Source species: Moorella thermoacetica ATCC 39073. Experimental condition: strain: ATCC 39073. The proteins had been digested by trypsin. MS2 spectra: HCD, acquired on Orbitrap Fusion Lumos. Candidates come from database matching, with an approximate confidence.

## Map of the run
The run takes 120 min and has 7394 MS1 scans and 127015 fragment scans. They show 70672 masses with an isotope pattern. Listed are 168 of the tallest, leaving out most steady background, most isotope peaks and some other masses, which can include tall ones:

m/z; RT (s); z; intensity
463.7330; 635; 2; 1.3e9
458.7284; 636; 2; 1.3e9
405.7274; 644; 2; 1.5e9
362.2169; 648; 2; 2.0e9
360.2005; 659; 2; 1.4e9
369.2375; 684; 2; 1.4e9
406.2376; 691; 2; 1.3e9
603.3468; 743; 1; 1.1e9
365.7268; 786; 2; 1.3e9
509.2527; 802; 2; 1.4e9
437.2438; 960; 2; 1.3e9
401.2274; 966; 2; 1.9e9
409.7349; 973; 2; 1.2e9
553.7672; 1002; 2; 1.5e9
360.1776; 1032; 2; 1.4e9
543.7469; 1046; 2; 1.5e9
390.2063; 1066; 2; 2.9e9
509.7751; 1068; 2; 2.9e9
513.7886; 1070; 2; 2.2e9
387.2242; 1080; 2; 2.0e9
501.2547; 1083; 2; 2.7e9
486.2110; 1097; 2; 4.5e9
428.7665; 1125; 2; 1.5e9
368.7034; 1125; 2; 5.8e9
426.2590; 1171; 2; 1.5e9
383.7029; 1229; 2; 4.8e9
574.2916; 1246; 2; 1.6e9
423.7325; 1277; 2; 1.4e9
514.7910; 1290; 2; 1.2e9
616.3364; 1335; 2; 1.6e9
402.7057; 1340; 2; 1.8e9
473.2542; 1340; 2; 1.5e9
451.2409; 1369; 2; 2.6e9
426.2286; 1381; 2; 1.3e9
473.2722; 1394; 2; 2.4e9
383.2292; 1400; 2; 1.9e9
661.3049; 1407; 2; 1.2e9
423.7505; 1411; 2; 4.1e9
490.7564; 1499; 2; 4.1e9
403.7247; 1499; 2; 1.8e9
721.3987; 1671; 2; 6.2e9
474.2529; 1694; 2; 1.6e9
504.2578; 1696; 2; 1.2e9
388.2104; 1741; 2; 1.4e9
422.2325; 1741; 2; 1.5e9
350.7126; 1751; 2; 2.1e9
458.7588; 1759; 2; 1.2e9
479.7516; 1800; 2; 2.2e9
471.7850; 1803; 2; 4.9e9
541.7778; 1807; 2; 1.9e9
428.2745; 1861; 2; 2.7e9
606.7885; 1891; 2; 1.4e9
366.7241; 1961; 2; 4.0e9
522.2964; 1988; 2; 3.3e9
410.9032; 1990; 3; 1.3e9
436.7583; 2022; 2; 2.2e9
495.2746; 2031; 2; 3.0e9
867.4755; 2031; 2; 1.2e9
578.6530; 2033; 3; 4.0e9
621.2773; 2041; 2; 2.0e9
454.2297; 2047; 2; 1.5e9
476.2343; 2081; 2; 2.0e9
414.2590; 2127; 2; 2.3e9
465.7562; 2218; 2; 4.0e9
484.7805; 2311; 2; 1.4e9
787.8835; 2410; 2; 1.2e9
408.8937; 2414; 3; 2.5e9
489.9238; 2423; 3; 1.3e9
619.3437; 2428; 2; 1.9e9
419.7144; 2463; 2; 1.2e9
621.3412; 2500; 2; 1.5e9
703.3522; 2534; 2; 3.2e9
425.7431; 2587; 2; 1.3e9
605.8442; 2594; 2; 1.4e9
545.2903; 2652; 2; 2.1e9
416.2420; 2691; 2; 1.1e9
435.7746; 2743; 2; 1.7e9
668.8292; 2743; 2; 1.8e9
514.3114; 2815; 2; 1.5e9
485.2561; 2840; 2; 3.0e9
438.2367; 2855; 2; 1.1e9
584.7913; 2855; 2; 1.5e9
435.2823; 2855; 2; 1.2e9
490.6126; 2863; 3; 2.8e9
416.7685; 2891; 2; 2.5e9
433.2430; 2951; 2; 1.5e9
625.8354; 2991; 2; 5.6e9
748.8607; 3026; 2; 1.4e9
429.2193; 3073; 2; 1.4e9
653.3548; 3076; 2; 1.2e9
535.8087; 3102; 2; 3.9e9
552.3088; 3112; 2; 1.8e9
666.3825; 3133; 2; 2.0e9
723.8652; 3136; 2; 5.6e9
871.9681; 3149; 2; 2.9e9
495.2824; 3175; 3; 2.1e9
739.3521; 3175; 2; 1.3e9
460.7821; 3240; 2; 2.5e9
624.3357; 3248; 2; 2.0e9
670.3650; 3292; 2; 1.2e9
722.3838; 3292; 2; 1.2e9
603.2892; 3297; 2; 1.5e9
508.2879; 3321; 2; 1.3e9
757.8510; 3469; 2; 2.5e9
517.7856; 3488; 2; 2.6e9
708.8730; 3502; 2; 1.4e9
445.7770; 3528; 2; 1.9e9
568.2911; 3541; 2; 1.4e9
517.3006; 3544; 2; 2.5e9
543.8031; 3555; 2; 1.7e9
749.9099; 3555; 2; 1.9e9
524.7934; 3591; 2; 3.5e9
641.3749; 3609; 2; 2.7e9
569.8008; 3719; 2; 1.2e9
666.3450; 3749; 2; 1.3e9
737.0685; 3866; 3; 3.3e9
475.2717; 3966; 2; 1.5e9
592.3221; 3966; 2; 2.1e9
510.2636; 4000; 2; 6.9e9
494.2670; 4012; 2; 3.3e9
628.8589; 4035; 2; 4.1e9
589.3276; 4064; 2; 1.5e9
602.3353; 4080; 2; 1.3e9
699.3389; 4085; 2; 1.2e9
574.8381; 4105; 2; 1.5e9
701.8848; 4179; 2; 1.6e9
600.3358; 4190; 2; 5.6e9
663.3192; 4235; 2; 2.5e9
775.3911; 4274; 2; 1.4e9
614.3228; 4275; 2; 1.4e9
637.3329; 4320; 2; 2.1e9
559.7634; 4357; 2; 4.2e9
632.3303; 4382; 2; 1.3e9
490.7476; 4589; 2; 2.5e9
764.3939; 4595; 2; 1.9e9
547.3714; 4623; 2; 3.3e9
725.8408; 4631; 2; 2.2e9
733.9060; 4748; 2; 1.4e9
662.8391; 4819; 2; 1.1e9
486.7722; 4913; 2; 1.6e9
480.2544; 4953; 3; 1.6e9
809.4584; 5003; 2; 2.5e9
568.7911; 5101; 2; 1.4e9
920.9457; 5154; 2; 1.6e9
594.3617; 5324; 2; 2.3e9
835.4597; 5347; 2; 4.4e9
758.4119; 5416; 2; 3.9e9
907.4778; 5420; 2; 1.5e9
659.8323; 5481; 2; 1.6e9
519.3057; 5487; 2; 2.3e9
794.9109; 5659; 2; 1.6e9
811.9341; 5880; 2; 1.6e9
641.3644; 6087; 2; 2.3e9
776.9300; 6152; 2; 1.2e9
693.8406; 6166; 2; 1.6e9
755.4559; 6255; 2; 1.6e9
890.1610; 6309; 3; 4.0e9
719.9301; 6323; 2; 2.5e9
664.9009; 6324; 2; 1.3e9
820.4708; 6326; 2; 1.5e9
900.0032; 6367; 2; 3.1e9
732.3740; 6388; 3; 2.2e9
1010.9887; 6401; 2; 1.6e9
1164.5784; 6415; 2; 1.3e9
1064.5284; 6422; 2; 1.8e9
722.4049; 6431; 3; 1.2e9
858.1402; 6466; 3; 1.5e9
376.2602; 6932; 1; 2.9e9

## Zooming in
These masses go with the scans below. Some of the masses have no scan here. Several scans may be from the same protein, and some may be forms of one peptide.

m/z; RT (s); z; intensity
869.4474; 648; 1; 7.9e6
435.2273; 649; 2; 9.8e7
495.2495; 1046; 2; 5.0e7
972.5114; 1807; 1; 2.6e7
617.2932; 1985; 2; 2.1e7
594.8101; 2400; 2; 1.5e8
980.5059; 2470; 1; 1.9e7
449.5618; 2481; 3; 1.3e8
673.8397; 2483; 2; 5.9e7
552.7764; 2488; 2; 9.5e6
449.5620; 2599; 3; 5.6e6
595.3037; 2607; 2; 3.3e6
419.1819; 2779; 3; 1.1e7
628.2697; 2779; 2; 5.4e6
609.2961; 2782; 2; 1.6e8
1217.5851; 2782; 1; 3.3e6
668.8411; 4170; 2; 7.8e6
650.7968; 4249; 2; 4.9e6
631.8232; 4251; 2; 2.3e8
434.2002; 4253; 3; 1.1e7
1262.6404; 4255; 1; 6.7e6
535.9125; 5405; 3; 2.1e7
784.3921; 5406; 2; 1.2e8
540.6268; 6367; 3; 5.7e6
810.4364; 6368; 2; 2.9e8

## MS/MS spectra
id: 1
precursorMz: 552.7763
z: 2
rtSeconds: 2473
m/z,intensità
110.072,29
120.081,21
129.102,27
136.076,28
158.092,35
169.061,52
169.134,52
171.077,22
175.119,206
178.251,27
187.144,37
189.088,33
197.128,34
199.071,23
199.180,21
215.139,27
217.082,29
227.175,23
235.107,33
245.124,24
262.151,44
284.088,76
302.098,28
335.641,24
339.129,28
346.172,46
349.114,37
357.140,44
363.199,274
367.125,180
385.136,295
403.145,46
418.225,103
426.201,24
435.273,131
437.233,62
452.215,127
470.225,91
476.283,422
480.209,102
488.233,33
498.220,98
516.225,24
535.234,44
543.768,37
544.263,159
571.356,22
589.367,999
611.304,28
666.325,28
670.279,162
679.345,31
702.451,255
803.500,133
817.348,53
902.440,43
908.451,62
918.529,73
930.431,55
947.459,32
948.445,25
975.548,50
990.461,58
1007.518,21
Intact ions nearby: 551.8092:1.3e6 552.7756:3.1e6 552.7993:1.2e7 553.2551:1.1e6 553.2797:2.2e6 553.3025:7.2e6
Interpretation: PGDREDFLR 0.98
Source protein: Ribosome-binding ATPase YchF (ychF, Q2RFN0)
Ions assigned: 120.081 is immonium F, 158.092 is y1-NH3+, 175.119 is y1+, 335.641 is b6++, 418.225 is y6++, 435.273 is y3+, 543.768 is precursor-H2O++, 544.263 is precursor-NH3++, 670.279 is b6+, 679.345 is y5+, 817.348 is b7+, 902.440 is a8+, 930.431 is b8+, 990.461 is y8-NH3+

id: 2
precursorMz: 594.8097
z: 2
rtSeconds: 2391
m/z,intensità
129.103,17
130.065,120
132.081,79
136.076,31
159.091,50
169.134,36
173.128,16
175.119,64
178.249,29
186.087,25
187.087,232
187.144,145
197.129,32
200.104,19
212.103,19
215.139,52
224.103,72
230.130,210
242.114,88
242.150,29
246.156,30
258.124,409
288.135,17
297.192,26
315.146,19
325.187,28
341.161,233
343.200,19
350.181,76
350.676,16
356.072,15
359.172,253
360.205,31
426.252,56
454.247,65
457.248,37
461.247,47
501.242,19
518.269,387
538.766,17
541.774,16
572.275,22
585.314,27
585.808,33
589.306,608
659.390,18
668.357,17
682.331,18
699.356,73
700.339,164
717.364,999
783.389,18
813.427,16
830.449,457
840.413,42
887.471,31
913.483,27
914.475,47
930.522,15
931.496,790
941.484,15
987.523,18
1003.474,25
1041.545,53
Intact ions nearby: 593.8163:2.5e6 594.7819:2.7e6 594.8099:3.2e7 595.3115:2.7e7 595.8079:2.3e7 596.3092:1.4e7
Interpretation: AWTIQAGTNAR 0.99
Source protein: Ribosome-binding ATPase YchF (ychF, Q2RFN0)
Ions assigned: 159.091 is immonium W, 175.119 is y1+, 186.087 is int. NA, 187.144 is int. TI-CO, 197.129 is int. TI-H2O, 200.104 is int. QA, 215.139 is int. TI, 230.130 is a2+, 242.150 is int. IQ, 246.156 is y2+, 258.124 is b2+, 288.135 is int. WT, 325.187 is int. TIQ-H2O, 341.161 is b3-H2O+, 343.200 is int. TIQ, 350.181 is y7-H2O++, 350.676 is y7-NH3++, 359.172 is b3+, 454.247 is b4-H2O+, 457.248 is y9-H2O++, 461.247 is y4+, 501.242 is y5-NH3+, 518.269 is y5+, 572.275 is y6-NH3+, 585.808 is precursor-H2O++, 589.306 is y6+, 699.356 is y7-H2O+, 700.339 is y7-NH3+, 717.364 is y7+, 813.427 is y8-NH3+, 830.449 is y8+, 913.483 is y9-H2O+, 914.475 is y9-NH3+, 931.496 is y9+

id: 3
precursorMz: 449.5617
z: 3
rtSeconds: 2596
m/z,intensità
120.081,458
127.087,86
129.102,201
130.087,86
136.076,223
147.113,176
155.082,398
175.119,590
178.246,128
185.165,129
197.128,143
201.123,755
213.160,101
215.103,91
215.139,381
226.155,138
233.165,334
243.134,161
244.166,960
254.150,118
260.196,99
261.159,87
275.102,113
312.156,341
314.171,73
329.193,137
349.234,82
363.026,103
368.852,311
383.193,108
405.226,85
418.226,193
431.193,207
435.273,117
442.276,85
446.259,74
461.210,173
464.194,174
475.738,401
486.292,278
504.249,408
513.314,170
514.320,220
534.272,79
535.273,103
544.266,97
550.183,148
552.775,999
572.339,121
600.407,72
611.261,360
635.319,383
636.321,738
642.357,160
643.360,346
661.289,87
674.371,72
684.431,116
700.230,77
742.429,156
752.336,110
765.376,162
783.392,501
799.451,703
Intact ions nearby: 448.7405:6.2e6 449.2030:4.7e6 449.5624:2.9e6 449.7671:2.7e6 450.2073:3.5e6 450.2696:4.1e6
Against scan 1, this peptide measures about 242.13 Da heavier. Shared peaks include that scan's y1+, y3+ and y6++.
Interpretation: LEPGDREDFLR 0.99
Source protein: Ribosome-binding ATPase YchF (ychF, Q2RFN0)
Ions assigned: 120.081 is immonium F, 175.119 is y1+, 215.139 is a2+, 243.134 is b2+, 368.852 is y9+++, 418.226 is y6++, 435.273 is y3+, 475.738 is y7++, 504.249 is y8++, 544.266 is y9-NH3++, 552.775 is y9++
Probable co-eluting peptide: VDVVPEIK/2 at m/z 449.77, with 147.113 is y1+, 215.103 is b2+, 260.196 is y2+, 314.171 is b3+, 486.292 is y4+, 684.431 is y6+, 799.451 is y7+

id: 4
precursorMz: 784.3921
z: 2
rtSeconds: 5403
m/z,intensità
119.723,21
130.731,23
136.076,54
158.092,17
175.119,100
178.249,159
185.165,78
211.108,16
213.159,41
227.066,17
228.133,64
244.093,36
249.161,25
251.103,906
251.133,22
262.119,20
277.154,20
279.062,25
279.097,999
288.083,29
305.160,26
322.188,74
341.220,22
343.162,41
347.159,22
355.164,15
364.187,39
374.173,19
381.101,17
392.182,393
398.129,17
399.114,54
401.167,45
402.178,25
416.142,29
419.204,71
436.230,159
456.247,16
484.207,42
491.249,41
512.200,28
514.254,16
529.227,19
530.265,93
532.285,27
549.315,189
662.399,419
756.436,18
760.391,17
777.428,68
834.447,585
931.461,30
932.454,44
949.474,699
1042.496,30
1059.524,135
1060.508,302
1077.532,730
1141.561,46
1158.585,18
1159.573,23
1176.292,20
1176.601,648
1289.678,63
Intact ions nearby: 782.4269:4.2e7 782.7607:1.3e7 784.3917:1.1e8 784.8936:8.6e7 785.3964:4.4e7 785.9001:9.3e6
Interpretation: DYIVQDGDIINFR 0.99
Source protein: Ribosome-binding ATPase YchF (ychF, Q2RFN0)
Ions assigned: 136.076 is immonium Y, 158.092 is y1-NH3+, 175.119 is y1+, 185.165 is int. IV-CO, 213.159 is int. IV, 228.133 is int. VQ, 244.093 is int. QD, 249.161 is int. YI-CO, 251.103 is a2+, 262.119 is int. NF, 277.154 is int. YI, 279.097 is b2+, 288.083 is int. DGD, 305.160 is y2-NH3+, 322.188 is y2+, 341.220 is int. IVQ, 343.162 is int. VQD, 364.187 is a3+, 374.173 is b3-H2O+, 392.182 is b3+, 401.167 is int. DGDI, 416.142 is int. QDGD, 419.204 is y3-NH3+, 436.230 is y3+, 456.247 is int. IVQD, 491.249 is b4+, 530.265 is y9-H2O++, 532.285 is y4-NH3+, 549.315 is y4+, 662.399 is y5+, 777.428 is y6+, 834.447 is y7+, 931.461 is y8-H2O+, 932.454 is y8-NH3+, 949.474 is y8+, 1059.524 is y9-H2O+, 1060.508 is y9-NH3+, 1077.532 is y9+, 1158.585 is y10-H2O+, 1159.573 is y10-NH3+, 1176.601 is y10+, 1289.678 is y11+

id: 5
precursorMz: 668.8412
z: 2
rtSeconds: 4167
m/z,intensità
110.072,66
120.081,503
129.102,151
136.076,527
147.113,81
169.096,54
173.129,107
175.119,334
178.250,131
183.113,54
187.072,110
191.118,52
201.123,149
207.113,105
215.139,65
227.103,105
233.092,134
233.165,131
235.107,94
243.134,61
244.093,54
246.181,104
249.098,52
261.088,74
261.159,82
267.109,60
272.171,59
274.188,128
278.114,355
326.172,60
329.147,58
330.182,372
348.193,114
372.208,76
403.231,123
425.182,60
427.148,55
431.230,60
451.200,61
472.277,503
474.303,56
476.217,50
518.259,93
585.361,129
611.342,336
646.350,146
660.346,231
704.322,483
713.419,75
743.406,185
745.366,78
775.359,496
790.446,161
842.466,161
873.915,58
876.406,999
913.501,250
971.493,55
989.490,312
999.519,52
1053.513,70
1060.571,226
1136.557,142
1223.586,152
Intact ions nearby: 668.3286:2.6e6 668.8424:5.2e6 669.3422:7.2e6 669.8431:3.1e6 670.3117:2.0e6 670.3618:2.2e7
Interpretation: ISFLTAGEDEVR 0.99
Source protein: Ribosome-binding ATPase YchF (ychF, Q2RFN0)
Ions assigned: 120.081 is immonium F, 173.129 is a2+, 175.119 is y1+, 183.113 is b2-H2O+, 187.072 is int. GE, 201.123 is b2+, 207.113 is int. SF-CO, 215.139 is int. LT, 233.165 is int. FL-CO, 235.107 is int. SF, 261.159 is int. FL, 274.188 is y2+, 330.182 is b3-H2O+, 348.193 is b3+, 403.231 is y3+, 518.259 is y4+, 704.322 is y6+, 775.359 is y7+, 876.406 is y8+, 989.490 is y9+, 1136.557 is y10+, 1223.586 is y11+

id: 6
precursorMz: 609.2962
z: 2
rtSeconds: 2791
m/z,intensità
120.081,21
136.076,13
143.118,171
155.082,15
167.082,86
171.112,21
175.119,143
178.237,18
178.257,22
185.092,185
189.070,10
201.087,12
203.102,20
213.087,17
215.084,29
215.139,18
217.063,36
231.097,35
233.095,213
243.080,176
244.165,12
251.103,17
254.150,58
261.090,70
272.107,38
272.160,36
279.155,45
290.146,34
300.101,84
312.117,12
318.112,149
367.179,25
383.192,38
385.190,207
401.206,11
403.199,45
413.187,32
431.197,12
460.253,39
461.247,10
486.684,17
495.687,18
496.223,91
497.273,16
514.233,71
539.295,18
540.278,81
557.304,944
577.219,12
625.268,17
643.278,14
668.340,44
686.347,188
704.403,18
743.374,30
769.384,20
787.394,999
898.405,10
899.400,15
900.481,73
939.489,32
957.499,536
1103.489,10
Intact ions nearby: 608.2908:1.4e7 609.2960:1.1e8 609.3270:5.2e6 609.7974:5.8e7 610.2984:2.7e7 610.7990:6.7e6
Interpretation: EMGITEPGIDR 0.99
Source protein: Ribosome-binding ATPase YchF (ychF, Q2RFN0)
Ions assigned: 143.118 is int. GI-CO, 155.082 is int. PG, 171.112 is int. GI, 175.119 is y1+, 189.070 is int. MG, 203.102 is int. TE-CO, 213.087 is int. TE-H2O, 215.139 is int. IT, 231.097 is int. TE, 233.095 is a2+, 243.080 is b2-H2O+, 254.150 is int. GIT-H2O, 261.090 is b2+, 272.160 is int. GIT, 279.155 is y5++, 290.146 is y2+, 300.101 is b3-H2O+, 318.112 is b3+, 383.192 is int. PGID, 401.206 is int. GITE, 403.199 is a4+, 413.187 is b4-H2O+, 431.197 is b4+, 460.253 is y4+, 514.233 is b5-H2O+, 539.295 is y5-H2O+, 540.278 is y5-NH3+, 557.304 is y5+, 643.278 is b6-H2O+, 668.340 is y6-H2O+, 686.347 is y6+, 769.384 is y7-H2O+, 787.394 is y7+, 900.481 is y8+, 939.489 is y9-H2O+, 957.499 is y9+

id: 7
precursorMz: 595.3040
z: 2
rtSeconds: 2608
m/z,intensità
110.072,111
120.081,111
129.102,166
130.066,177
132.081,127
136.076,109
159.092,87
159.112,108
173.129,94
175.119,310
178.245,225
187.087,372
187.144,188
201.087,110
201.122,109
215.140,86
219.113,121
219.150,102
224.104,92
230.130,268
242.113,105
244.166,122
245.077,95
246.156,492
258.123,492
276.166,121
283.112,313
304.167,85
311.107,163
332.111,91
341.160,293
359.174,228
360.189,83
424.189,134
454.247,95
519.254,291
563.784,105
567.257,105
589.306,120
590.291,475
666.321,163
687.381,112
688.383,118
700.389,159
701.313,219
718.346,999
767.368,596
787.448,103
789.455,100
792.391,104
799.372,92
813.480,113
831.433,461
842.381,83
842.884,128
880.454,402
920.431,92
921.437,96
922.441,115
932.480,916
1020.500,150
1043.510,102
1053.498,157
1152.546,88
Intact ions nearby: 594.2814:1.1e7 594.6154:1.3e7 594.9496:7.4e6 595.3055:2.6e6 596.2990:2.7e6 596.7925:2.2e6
Against scan 2, the neutral mass is about 0.99 Da heavier. Shared peaks include scan 2's b2+, b3+, y1+ and y2+. Moved by the same mass: that scan's y5+ to 519.254, y6+ to 590.291, y7+ to 718.346, y8+ to 831.433, y9+ to 932.480.
Interpretation: AWTIQAGTN[+0.9840]AR 0.98
Source protein: Ribosome-binding ATPase YchF (ychF, Q2RFN0)
Ions assigned: 159.092 is immonium W, 175.119 is y1+, 187.144 is int. TI-CO, 215.140 is int. TI, 230.130 is a2+, 246.156 is y2+, 258.123 is b2+, 341.160 is b3-H2O+, 359.174 is b3+, 454.247 is b4-H2O+, 519.254 is y5+, 590.291 is y6+, 718.346 is y7+, 831.433 is y8+, 932.480 is y9+

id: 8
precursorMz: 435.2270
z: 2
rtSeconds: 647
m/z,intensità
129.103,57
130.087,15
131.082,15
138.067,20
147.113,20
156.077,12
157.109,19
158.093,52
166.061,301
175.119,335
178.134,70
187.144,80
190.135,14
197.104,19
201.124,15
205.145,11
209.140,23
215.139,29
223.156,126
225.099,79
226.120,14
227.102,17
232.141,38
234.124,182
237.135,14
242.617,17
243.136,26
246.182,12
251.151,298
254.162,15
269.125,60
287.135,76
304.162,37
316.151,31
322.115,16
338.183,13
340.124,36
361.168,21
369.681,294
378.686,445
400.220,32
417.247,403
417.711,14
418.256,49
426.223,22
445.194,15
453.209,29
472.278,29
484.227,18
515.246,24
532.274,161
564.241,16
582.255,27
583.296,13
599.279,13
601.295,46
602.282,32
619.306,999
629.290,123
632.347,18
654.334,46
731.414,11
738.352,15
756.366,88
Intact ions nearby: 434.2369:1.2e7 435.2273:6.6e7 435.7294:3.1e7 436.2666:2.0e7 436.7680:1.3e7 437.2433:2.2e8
Interpretation: IHSDIER 0.99
Source protein: Ribosome-binding ATPase YchF (ychF, Q2RFN0)
Ions assigned: 157.109 is y1-H2O+, 158.093 is y1-NH3+, 175.119 is y1+, 197.104 is int. HS-CO, 215.139 is int. IE-CO, 223.156 is a2+, 225.099 is int. HS, 243.136 is int. IE, 251.151 is b2+, 287.135 is y2-NH3+, 304.162 is y2+, 316.151 is int. SDI, 322.115 is int. HSD-H2O, 338.183 is b3+, 340.124 is int. HSD, 369.681 is y6-H2O++, 378.686 is y6++, 400.220 is y3-NH3+, 417.247 is y3+, 426.223 is precursor-H2O++, 445.194 is int. SDIE, 453.209 is b4+, 515.246 is y4-NH3+, 532.274 is y4+, 601.295 is y5-H2O+, 602.282 is y5-NH3+, 619.306 is y5+, 738.352 is y6-H2O+, 756.366 is y6+

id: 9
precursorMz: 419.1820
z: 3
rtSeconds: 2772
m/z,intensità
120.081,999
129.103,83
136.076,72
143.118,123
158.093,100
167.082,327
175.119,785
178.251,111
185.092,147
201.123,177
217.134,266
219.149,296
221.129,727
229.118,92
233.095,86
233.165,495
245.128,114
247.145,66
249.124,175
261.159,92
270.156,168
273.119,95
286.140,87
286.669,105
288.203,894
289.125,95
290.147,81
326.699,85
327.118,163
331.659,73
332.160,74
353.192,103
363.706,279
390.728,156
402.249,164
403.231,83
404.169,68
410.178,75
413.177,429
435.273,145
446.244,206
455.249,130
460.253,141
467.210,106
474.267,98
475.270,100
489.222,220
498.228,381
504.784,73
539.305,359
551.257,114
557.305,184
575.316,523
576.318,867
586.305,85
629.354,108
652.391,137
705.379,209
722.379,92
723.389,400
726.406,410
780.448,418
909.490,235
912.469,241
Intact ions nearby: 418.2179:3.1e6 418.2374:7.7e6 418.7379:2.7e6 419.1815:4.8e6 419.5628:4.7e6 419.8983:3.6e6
Relative to scan 6, this peptide measures about 37.95 Da heavier. Recurring here: scan 6's y1+, y2+, y4+ and y5+.
Interpretation: EMGITEPGIDR + a calcium ion in place of two protons (+37.947 Da) (site open) 0.90
Source protein: Ribosome-binding ATPase YchF (ychF, Q2RFN0)
Ions assigned: 158.093 is y1-NH3+, 175.119 is y1+, 233.095 is a2+, 273.119 is y2-NH3+, 290.147 is y2+, 403.231 is y3+, 404.169 is y7-H2O++, 413.177 is y7++, 460.253 is y4+, 489.222 is y9-H2O++, 498.228 is y9++, 557.305 is y5+

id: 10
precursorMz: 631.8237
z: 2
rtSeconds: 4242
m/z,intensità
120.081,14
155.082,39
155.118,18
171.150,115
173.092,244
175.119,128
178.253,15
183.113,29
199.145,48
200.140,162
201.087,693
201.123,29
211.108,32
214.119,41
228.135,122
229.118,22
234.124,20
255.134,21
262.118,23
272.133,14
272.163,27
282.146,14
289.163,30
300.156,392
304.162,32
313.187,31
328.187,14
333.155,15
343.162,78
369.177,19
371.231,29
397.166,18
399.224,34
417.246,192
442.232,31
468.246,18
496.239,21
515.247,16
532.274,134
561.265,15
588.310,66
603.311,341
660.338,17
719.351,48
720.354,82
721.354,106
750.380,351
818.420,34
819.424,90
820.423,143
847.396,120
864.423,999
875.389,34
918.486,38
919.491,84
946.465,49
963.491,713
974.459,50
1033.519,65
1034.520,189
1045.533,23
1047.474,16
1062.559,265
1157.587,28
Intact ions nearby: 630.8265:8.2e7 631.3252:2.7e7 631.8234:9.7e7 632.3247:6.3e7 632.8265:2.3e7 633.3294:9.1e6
Interpretation: AEVVNFADLER 0.99
Source protein: Ribosome-binding ATPase YchF (ychF, Q2RFN0)
Ions assigned: 120.081 is immonium F, 171.150 is int. VV-CO, 173.092 is a2+, 175.119 is y1+, 199.145 is int. VV, 201.087 is b2+, 201.123 is int. EV-CO, 211.108 is int. EV-H2O, 214.119 is int. VN, 229.118 is int. EV, 234.124 is int. NF-CO, 262.118 is int. NF, 272.163 is a3+, 282.146 is b3-H2O+, 300.156 is b3+, 304.162 is y2+, 313.187 is int. VVN, 328.187 is int. EVV, 333.155 is int. NFA, 371.231 is a4+, 399.224 is b4+, 417.246 is y3+, 442.232 is int. EVVN, 496.239 is b5-NH3+, 515.247 is y4-NH3+, 532.274 is y4+, 603.311 is y5+, 660.338 is b6+, 750.380 is y6+, 847.396 is y7-NH3+, 864.423 is y7+, 946.465 is y8-NH3+, 963.491 is y8+, 1045.533 is y9-NH3+, 1062.559 is y9+

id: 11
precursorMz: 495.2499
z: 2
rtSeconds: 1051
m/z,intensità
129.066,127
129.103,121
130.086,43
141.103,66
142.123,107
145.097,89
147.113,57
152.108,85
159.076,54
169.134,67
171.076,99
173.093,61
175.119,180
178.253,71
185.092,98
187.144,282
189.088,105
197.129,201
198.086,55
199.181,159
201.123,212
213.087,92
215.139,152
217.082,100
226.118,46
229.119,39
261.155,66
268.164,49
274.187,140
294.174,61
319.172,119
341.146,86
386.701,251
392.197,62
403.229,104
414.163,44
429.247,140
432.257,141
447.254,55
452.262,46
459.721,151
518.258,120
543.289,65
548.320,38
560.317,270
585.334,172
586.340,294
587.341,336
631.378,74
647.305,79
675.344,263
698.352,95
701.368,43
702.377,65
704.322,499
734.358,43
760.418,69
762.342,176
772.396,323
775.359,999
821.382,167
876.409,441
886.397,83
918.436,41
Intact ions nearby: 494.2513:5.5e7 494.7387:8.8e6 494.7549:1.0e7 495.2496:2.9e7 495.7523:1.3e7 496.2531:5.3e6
Compared with scan 5, this peptide measures about 347.18 Da lighter. Shared peaks include that scan's y1+, y2+, y3+, y4+, y6+, y7+ and y8+.
Interpretation: LTAGEDEVR 0.99
Source protein: Ribosome-binding ATPase YchF (ychF, Q2RFN0)
Ions assigned: 175.119 is y1+, 187.144 is a2+, 197.129 is b2-H2O+, 215.139 is b2+, 268.164 is b3-H2O+, 274.187 is y2+, 403.229 is y3+, 518.258 is y4+, 647.305 is y5+, 704.322 is y6+, 775.359 is y7+, 876.409 is y8+

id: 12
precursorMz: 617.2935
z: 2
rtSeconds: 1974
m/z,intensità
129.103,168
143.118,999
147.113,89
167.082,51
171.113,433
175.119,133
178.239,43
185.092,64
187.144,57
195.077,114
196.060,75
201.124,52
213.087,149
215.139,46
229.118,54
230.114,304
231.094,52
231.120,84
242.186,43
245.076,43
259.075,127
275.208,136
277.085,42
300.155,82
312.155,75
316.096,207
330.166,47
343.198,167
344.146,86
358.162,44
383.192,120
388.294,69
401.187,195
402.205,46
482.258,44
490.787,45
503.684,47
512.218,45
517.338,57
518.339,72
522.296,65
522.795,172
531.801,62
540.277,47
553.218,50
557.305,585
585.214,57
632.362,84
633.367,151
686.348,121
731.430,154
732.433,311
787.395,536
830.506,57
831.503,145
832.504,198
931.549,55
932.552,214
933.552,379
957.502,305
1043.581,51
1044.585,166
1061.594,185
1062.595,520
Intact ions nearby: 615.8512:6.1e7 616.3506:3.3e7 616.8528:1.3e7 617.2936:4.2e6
Against scan 6, this peptide measures about 15.99 Da heavier. Recurring here: scan 6's y1+, y5+, y6+, y7+ and y9+. Moved by the same mass: that scan's b2+ to 277.085.
Interpretation: EM[+15.9949]GITEPGIDR 0.99
Source protein: Ribosome-binding ATPase YchF (ychF, Q2RFN0)
Ions assigned: 175.119 is y1+, 213.087 is b2-CH4SO+, 259.075 is b2-H2O+, 277.085 is b2+, 316.096 is b3-H2O+, 383.192 is b4-CH4SO+, 540.277 is y5-NH3+, 557.305 is y5+, 686.348 is y6+, 787.395 is y7+, 957.502 is y9+

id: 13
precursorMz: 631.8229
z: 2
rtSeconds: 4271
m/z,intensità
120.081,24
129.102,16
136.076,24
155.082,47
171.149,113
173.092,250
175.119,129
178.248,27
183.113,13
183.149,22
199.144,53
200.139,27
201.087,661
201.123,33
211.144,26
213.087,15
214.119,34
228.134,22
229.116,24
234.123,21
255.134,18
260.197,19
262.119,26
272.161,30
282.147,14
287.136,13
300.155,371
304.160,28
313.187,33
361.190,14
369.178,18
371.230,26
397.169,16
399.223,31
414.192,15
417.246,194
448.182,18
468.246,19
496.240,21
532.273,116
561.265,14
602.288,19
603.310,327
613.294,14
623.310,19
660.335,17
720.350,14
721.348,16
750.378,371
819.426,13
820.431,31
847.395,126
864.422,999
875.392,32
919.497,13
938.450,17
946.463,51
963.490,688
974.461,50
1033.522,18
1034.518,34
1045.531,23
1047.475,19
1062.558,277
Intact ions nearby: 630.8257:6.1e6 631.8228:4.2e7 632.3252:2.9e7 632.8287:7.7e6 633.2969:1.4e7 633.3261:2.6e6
The same precursor as scan 10 and at about the same time. The peaks in common include that scan's y2+, y3+, y4+, y5+, y6+, y7+, y8+ and y9+.
Interpretation: AEVVNFADLER 0.99
Source protein: Ribosome-binding ATPase YchF (ychF, Q2RFN0)
Ions assigned: 120.081 is immonium F, 171.149 is int. VV-CO, 173.092 is a2+, 175.119 is y1+, 199.144 is int. VV, 201.087 is b2+, 201.123 is int. EV-CO, 214.119 is int. VN, 229.116 is int. EV, 234.123 is int. NF-CO, 262.119 is int. NF, 272.161 is a3+, 282.147 is b3-H2O+, 287.136 is y2-NH3+, 300.155 is b3+, 304.160 is y2+, 313.187 is int. VVN, 361.190 is int. VNF, 371.230 is a4+, 399.223 is b4+, 417.246 is y3+, 448.182 is int. NFAD, 496.240 is b5-NH3+, 532.273 is y4+, 603.310 is y5+, 623.310 is precursor-NH3++, 660.335 is b6+, 750.378 is y6+, 847.395 is y7-NH3+, 864.422 is y7+, 946.463 is y8-NH3+, 963.490 is y8+, 1045.531 is y9-NH3+, 1062.558 is y9+

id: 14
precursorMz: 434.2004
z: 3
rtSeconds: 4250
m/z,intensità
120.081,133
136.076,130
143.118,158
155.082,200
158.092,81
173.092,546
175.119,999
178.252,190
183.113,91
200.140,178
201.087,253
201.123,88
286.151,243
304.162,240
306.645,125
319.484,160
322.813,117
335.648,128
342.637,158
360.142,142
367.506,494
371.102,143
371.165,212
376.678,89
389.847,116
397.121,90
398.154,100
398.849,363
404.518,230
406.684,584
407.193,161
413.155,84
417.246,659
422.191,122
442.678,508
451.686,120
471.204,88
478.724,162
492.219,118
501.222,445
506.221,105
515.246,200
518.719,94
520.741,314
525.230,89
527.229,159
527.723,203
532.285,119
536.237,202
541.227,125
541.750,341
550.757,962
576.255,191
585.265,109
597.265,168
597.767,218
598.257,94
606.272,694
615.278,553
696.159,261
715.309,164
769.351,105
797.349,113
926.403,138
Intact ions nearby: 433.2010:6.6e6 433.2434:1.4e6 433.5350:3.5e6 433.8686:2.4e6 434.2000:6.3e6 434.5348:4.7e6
Against scan 10, the neutral mass is about 37.95 Da heavier. The peaks in common include that scan's b2+, y1+, y2+ and y3+.
Interpretation: AEVVNFADLER with a calcium ion in place of two protons (+37.947 Da) (unlocalised) 0.90
Source protein: Ribosome-binding ATPase YchF (ychF, Q2RFN0)
Ions assigned: 120.081 is immonium F, 158.092 is y1-NH3+, 173.092 is a2+, 175.119 is y1+, 201.087 is b2+, 286.151 is y2-H2O+, 304.162 is y2+, 367.506 is y9+++, 417.246 is y3+, 451.686 is y7++, 492.219 is y8-H2O++, 501.222 is y8++, 541.750 is y9-H2O++, 550.757 is y9++, 606.272 is y10-H2O++, 615.278 is y10++

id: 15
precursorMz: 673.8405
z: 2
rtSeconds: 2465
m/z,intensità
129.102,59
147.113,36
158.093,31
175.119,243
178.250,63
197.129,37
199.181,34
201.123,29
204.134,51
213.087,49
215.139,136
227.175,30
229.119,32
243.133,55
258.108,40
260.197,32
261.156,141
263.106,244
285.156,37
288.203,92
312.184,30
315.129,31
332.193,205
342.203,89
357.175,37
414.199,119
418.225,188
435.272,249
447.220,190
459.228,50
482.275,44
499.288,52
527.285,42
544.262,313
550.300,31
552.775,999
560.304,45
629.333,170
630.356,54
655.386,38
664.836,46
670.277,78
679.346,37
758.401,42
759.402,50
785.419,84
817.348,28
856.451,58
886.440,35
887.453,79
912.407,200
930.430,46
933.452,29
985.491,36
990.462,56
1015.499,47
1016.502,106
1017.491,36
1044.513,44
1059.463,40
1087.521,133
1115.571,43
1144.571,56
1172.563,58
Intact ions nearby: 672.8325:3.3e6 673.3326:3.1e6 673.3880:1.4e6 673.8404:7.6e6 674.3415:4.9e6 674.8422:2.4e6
The same neutral mass as scan 3, in a different charge state, but 2 min earlier. Shared peaks include that scan's b2+, y1+, y3+, y6++ and y9++.
Interpretation: LEPGDREDFLR 0.99
Source protein: Ribosome-binding ATPase YchF (ychF, Q2RFN0)
Ions assigned: 158.093 is y1-NH3+, 175.119 is y1+, 215.139 is a2+, 243.133 is b2+, 288.203 is y2+, 418.225 is y6++, 435.272 is y3+, 544.262 is y9-NH3++, 550.300 is y4+, 552.775 is y9++, 664.836 is precursor-H2O++, 670.277 is int. PGDRED, 679.346 is y5+, 912.407 is b8+, 933.452 is y7-NH3+, 990.462 is y8-NH3+, 1087.521 is y9-NH3+, 1144.571 is a10+, 1172.563 is b10+

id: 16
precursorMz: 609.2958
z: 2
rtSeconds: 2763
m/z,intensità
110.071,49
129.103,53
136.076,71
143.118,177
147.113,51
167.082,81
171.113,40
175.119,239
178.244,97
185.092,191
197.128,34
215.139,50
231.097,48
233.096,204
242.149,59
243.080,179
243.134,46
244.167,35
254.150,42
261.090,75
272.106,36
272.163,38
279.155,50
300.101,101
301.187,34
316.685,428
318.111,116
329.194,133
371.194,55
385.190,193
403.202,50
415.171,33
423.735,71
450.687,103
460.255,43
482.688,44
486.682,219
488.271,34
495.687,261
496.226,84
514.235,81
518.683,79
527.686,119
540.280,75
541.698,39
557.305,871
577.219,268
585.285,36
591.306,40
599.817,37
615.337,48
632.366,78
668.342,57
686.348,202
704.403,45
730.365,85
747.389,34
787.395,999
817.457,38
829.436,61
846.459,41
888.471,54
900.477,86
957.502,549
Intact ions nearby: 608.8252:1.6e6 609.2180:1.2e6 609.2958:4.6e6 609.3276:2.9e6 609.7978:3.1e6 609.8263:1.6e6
Same precursor as scan 6 and at about the same time. Shared peaks include that scan's y1+, y4+, y5+, y5++, y6+, y7+, y8+ and y9+.
Interpretation: EMGITEPGIDR 0.99
Source protein: Ribosome-binding ATPase YchF (ychF, Q2RFN0)
Ions assigned: 143.118 is int. GI-CO, 171.113 is int. GI, 175.119 is y1+, 197.128 is int. IT-H2O, 215.139 is int. IT, 231.097 is int. TE, 233.096 is a2+, 243.080 is b2-H2O+, 254.150 is int. GIT-H2O, 261.090 is b2+, 272.163 is int. GIT, 279.155 is y5++, 300.101 is b3-H2O+, 318.111 is b3+, 403.202 is int. MGIT, 460.255 is y4+, 514.235 is b5-H2O+, 540.280 is y5-NH3+, 557.305 is y5+, 668.342 is y6-H2O+, 686.348 is y6+, 787.395 is y7+, 900.477 is y8+, 957.502 is y9+
Probable co-eluting peptide: AGLEVDFRPGR/2 at m/z 608.83, with 242.149 is b3+, 329.194 is y3+, 371.194 is b4+, 585.285 is b6+, 632.366 is y5+, 747.389 is y6+, 846.459 is y7+

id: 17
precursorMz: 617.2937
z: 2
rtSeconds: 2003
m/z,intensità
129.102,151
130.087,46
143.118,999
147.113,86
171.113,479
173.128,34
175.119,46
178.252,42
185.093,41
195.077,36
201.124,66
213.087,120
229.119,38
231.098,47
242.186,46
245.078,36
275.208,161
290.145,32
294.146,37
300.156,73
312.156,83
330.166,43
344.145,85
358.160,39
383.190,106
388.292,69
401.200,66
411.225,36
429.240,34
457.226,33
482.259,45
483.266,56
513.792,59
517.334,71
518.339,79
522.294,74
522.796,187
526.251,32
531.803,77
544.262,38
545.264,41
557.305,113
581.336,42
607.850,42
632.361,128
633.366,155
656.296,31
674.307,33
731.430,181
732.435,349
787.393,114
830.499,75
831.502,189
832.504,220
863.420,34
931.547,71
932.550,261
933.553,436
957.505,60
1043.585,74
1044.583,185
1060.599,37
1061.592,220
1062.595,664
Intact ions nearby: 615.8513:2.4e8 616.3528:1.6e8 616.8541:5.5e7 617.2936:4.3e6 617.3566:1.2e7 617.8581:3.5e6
Same precursor as scan 12 and at about the same time. The peaks in common include that scan's y1+, y5+, y7+ and y9+.
Interpretation: EM[+15.9949]GITEPGIDR 0.90
Source protein: Ribosome-binding ATPase YchF (ychF, Q2RFN0)
Ions assigned: 175.119 is y1+, 213.087 is b2-CH4SO+, 290.145 is y2+, 383.190 is b4-CH4SO+, 544.262 is y10-NH3++, 557.305 is y5+, 787.393 is y7+, 957.505 is y9+
Probable co-eluting peptide: AVETVVDEIKK/2 at m/z 615.85, with 147.113 is y1+, 171.113 is b2+, 275.208 is y2+, 300.156 is b3+, 388.292 is y3+, 517.334 is y4+, 632.361 is y5+, 731.430 is y6+, 830.499 is y7+, 931.547 is y8+

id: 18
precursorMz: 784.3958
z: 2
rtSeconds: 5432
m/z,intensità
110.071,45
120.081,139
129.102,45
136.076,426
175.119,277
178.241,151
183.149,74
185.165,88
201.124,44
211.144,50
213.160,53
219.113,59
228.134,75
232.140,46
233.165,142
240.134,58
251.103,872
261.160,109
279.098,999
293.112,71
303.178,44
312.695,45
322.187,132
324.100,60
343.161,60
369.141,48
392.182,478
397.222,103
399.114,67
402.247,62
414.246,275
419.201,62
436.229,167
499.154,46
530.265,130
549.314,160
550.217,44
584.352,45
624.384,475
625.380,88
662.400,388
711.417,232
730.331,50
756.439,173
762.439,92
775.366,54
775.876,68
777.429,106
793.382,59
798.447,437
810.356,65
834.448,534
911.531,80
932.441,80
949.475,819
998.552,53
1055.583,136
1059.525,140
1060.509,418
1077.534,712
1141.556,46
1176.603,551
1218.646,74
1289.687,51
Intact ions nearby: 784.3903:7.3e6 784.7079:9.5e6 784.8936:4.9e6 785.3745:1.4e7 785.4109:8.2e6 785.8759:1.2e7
The same precursor as scan 4 and at about the same time. The peaks in common include scan 4's y4+, y5+, y6+, y7+, y8+, y9+, y10+ and y11+.
Interpretation: DYIVQDGDIINFR 0.99
Source protein: Ribosome-binding ATPase YchF (ychF, Q2RFN0)
Ions assigned: 120.081 is immonium F, 136.076 is immonium Y, 175.119 is y1+, 185.165 is int. IV-CO, 213.160 is int. IV, 228.134 is int. VQ, 251.103 is a2+, 279.098 is b2+, 322.187 is y2+, 343.161 is int. VQD, 392.182 is b3+, 419.201 is y3-NH3+, 436.229 is y3+, 530.265 is y9-H2O++, 549.314 is y4+, 662.400 is y5+, 775.876 is precursor-NH3++, 777.429 is y6+, 834.448 is y7+, 932.441 is y8-NH3+, 949.475 is y8+, 1059.525 is y9-H2O+, 1060.509 is y9-NH3+, 1077.534 is y9+, 1176.603 is y10+, 1289.687 is y11+

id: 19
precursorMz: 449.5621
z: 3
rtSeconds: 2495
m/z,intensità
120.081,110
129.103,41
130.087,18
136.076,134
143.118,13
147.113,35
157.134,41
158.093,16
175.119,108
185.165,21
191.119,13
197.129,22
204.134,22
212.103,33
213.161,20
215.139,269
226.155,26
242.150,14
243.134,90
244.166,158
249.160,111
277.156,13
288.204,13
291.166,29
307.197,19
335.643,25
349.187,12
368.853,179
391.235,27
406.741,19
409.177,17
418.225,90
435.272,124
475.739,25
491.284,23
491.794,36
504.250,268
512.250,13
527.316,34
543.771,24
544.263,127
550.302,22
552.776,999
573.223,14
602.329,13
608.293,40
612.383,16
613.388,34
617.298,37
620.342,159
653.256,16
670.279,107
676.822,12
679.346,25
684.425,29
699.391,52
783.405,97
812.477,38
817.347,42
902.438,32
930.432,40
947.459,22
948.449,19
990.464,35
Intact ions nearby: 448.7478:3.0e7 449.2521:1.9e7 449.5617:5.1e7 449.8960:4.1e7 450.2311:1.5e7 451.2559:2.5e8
The same precursor as scan 3, but 2 min earlier. The peaks in common include scan 3's b2+, y1+, y3+, y6++, y7++, y8++, y9++ and y9+++.
Interpretation: LEPGDREDFLR 0.99
Source protein: Ribosome-binding ATPase YchF (ychF, Q2RFN0)
Ions assigned: 120.081 is immonium F, 158.093 is y1-NH3+, 175.119 is y1+, 215.139 is a2+, 243.134 is b2+, 288.204 is y2+, 368.853 is y9+++, 418.225 is y6++, 435.272 is y3+, 475.739 is y7++, 504.250 is y8++, 543.771 is y9-H2O++, 544.263 is y9-NH3++, 550.302 is y4+, 552.776 is y9++, 608.293 is y10-H2O++, 617.298 is y10++, 670.279 is int. PGDRED, 679.346 is y5+, 990.464 is y8-NH3+

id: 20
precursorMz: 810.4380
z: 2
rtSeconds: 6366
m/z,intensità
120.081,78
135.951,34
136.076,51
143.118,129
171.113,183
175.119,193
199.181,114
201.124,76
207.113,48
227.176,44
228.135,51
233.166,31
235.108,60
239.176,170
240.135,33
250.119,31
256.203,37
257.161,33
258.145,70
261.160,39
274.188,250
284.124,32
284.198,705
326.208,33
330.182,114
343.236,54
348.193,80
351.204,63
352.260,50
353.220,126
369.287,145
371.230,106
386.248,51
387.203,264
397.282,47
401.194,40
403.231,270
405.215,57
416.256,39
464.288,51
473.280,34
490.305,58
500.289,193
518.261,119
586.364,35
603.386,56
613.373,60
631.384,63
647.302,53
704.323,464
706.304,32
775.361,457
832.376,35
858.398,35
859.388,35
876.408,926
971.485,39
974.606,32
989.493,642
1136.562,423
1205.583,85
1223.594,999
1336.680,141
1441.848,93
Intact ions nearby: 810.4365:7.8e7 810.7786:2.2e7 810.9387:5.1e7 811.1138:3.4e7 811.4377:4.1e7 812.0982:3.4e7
Against scan 5, this peptide measures about 283.19 Da heavier. Recurring here: that scan's y3+, y4+, y6+, y7+, y8+, y9+, y10+ and y11+. Shifted by that mass: scan 5's b3+ to 631.384 (b6+ here).
Interpretation: LGLISFLTAGEDEVR 0.99
Source protein: Ribosome-binding ATPase YchF (ychF, Q2RFN0)
Ions assigned: 120.081 is immonium F, 143.118 is a2+, 171.113 is b2+, 175.119 is y1+, 199.181 is int. LI-CO, 201.124 is int. IS, 207.113 is int. SF-CO, 227.176 is int. LI, 233.166 is int. FL-CO, 235.108 is int. SF, 256.203 is a3+, 257.161 is y2-NH3+, 261.160 is int. FL, 274.188 is y2+, 284.198 is b3+, 330.182 is int. ISF-H2O, 348.193 is int. ISF, 369.287 is a4+, 371.230 is int. GLIS, 397.282 is b4+, 403.231 is y3+, 518.261 is y4+, 603.386 is a6+, 613.373 is b6-H2O+, 631.384 is b6+, 647.302 is y5+, 704.323 is y6+, 775.361 is y7+, 858.398 is y8-H2O+, 859.388 is y8-NH3+, 876.408 is y8+, 971.485 is y9-H2O+, 989.493 is y9+, 1136.562 is y10+, 1205.583 is y11-H2O+, 1223.594 is y11+, 1336.680 is y12+

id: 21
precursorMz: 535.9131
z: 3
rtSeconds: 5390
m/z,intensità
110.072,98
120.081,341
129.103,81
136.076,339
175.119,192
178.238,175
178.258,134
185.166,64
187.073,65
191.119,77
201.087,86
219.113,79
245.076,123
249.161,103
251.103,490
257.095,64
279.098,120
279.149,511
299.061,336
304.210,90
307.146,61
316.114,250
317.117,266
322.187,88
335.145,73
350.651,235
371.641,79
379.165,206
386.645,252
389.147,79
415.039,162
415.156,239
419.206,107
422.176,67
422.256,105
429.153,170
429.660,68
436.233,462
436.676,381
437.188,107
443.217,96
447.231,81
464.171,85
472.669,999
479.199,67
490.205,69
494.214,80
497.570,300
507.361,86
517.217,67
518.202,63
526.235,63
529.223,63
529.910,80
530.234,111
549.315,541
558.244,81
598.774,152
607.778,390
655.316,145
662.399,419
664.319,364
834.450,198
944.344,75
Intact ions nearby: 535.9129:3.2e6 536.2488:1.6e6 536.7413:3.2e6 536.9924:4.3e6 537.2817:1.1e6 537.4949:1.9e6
Relative to scan 18, the neutral mass is about 37.94 Da heavier. The peaks in common include that scan's b2+, y1+, y2+, y3+, y4+, y5+ and y7+.
Interpretation: DYIVQDGDIINFR with a calcium ion in place of two protons (+37.947 Da) (unlocalised) 0.90
Source protein: Ribosome-binding ATPase YchF (ychF, Q2RFN0)
Ions assigned: 120.081 is immonium F, 136.076 is immonium Y, 175.119 is y1+, 251.103 is a2+, 279.098 is b2+, 322.187 is y2+, 419.206 is y3-NH3+, 436.233 is y3+, 443.217 is y11+++, 494.214 is y8++, 497.570 is y12+++, 529.910 is precursor-H2O+++, 530.234 is precursor-NH3+++, 549.315 is y4+, 558.244 is y9++, 598.774 is y10-H2O++, 607.778 is y10++, 655.316 is y11-H2O++, 662.399 is y5+, 664.319 is y11++, 834.450 is y7+

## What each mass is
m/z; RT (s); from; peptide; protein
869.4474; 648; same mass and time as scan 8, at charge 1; IHSDIER; ychF
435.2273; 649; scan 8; IHSDIER; ychF
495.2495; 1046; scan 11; LTAGEDEVR; ychF
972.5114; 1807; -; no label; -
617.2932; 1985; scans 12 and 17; EM[+15.9949]GITEPGIDR; ychF
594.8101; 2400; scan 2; AWTIQAGTNAR; ychF
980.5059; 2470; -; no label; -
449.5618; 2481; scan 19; LEPGDREDFLR; ychF
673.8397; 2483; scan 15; LEPGDREDFLR; ychF
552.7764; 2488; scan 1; PGDREDFLR; ychF
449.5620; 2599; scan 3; LEPGDREDFLR; ychF
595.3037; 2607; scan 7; AWTIQAGTN[+0.9840]AR; ychF
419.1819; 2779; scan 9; EMGITEPGIDR with a calcium ion in place of two protons (+37.947 Da); the site is not settled; ychF
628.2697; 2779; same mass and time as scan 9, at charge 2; EMGITEPGIDR with a calcium ion in place of two protons (+37.947 Da); the site is not settled; ychF
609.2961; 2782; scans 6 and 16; EMGITEPGIDR; ychF
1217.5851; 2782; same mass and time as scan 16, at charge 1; EMGITEPGIDR; ychF
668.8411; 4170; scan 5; ISFLTAGEDEVR; ychF
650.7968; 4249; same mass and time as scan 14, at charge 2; AEVVNFADLER with a calcium ion in place of two protons (+37.947 Da); the site is not settled; ychF
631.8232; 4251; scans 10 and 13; AEVVNFADLER; ychF
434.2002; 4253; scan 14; AEVVNFADLER with a calcium ion in place of two protons (+37.947 Da); the site is not settled; ychF
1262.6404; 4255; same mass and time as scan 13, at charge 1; AEVVNFADLER; ychF
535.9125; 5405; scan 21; DYIVQDGDIINFR, carrying a calcium ion in place of two protons (+37.947 Da) at an undetermined site; ychF
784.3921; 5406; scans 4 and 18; DYIVQDGDIINFR; ychF
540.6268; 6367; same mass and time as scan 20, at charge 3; LGLISFLTAGEDEVR; ychF
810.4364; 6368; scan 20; LGLISFLTAGEDEVR; ychF

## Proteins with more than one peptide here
- Scans 1, 2, 3, 4, 5, 6, 7, 8, 9, 10, 11, 12, 13, 14, 15, 16, 17, 18, 19, 20 and 21: 10 peptides of Ribosome-binding ATPase YchF (ychF, Q2RFN0). These scans cover residues 241-262, 271-296, 302-308, 313-323 and 342-354 of its 357 residues.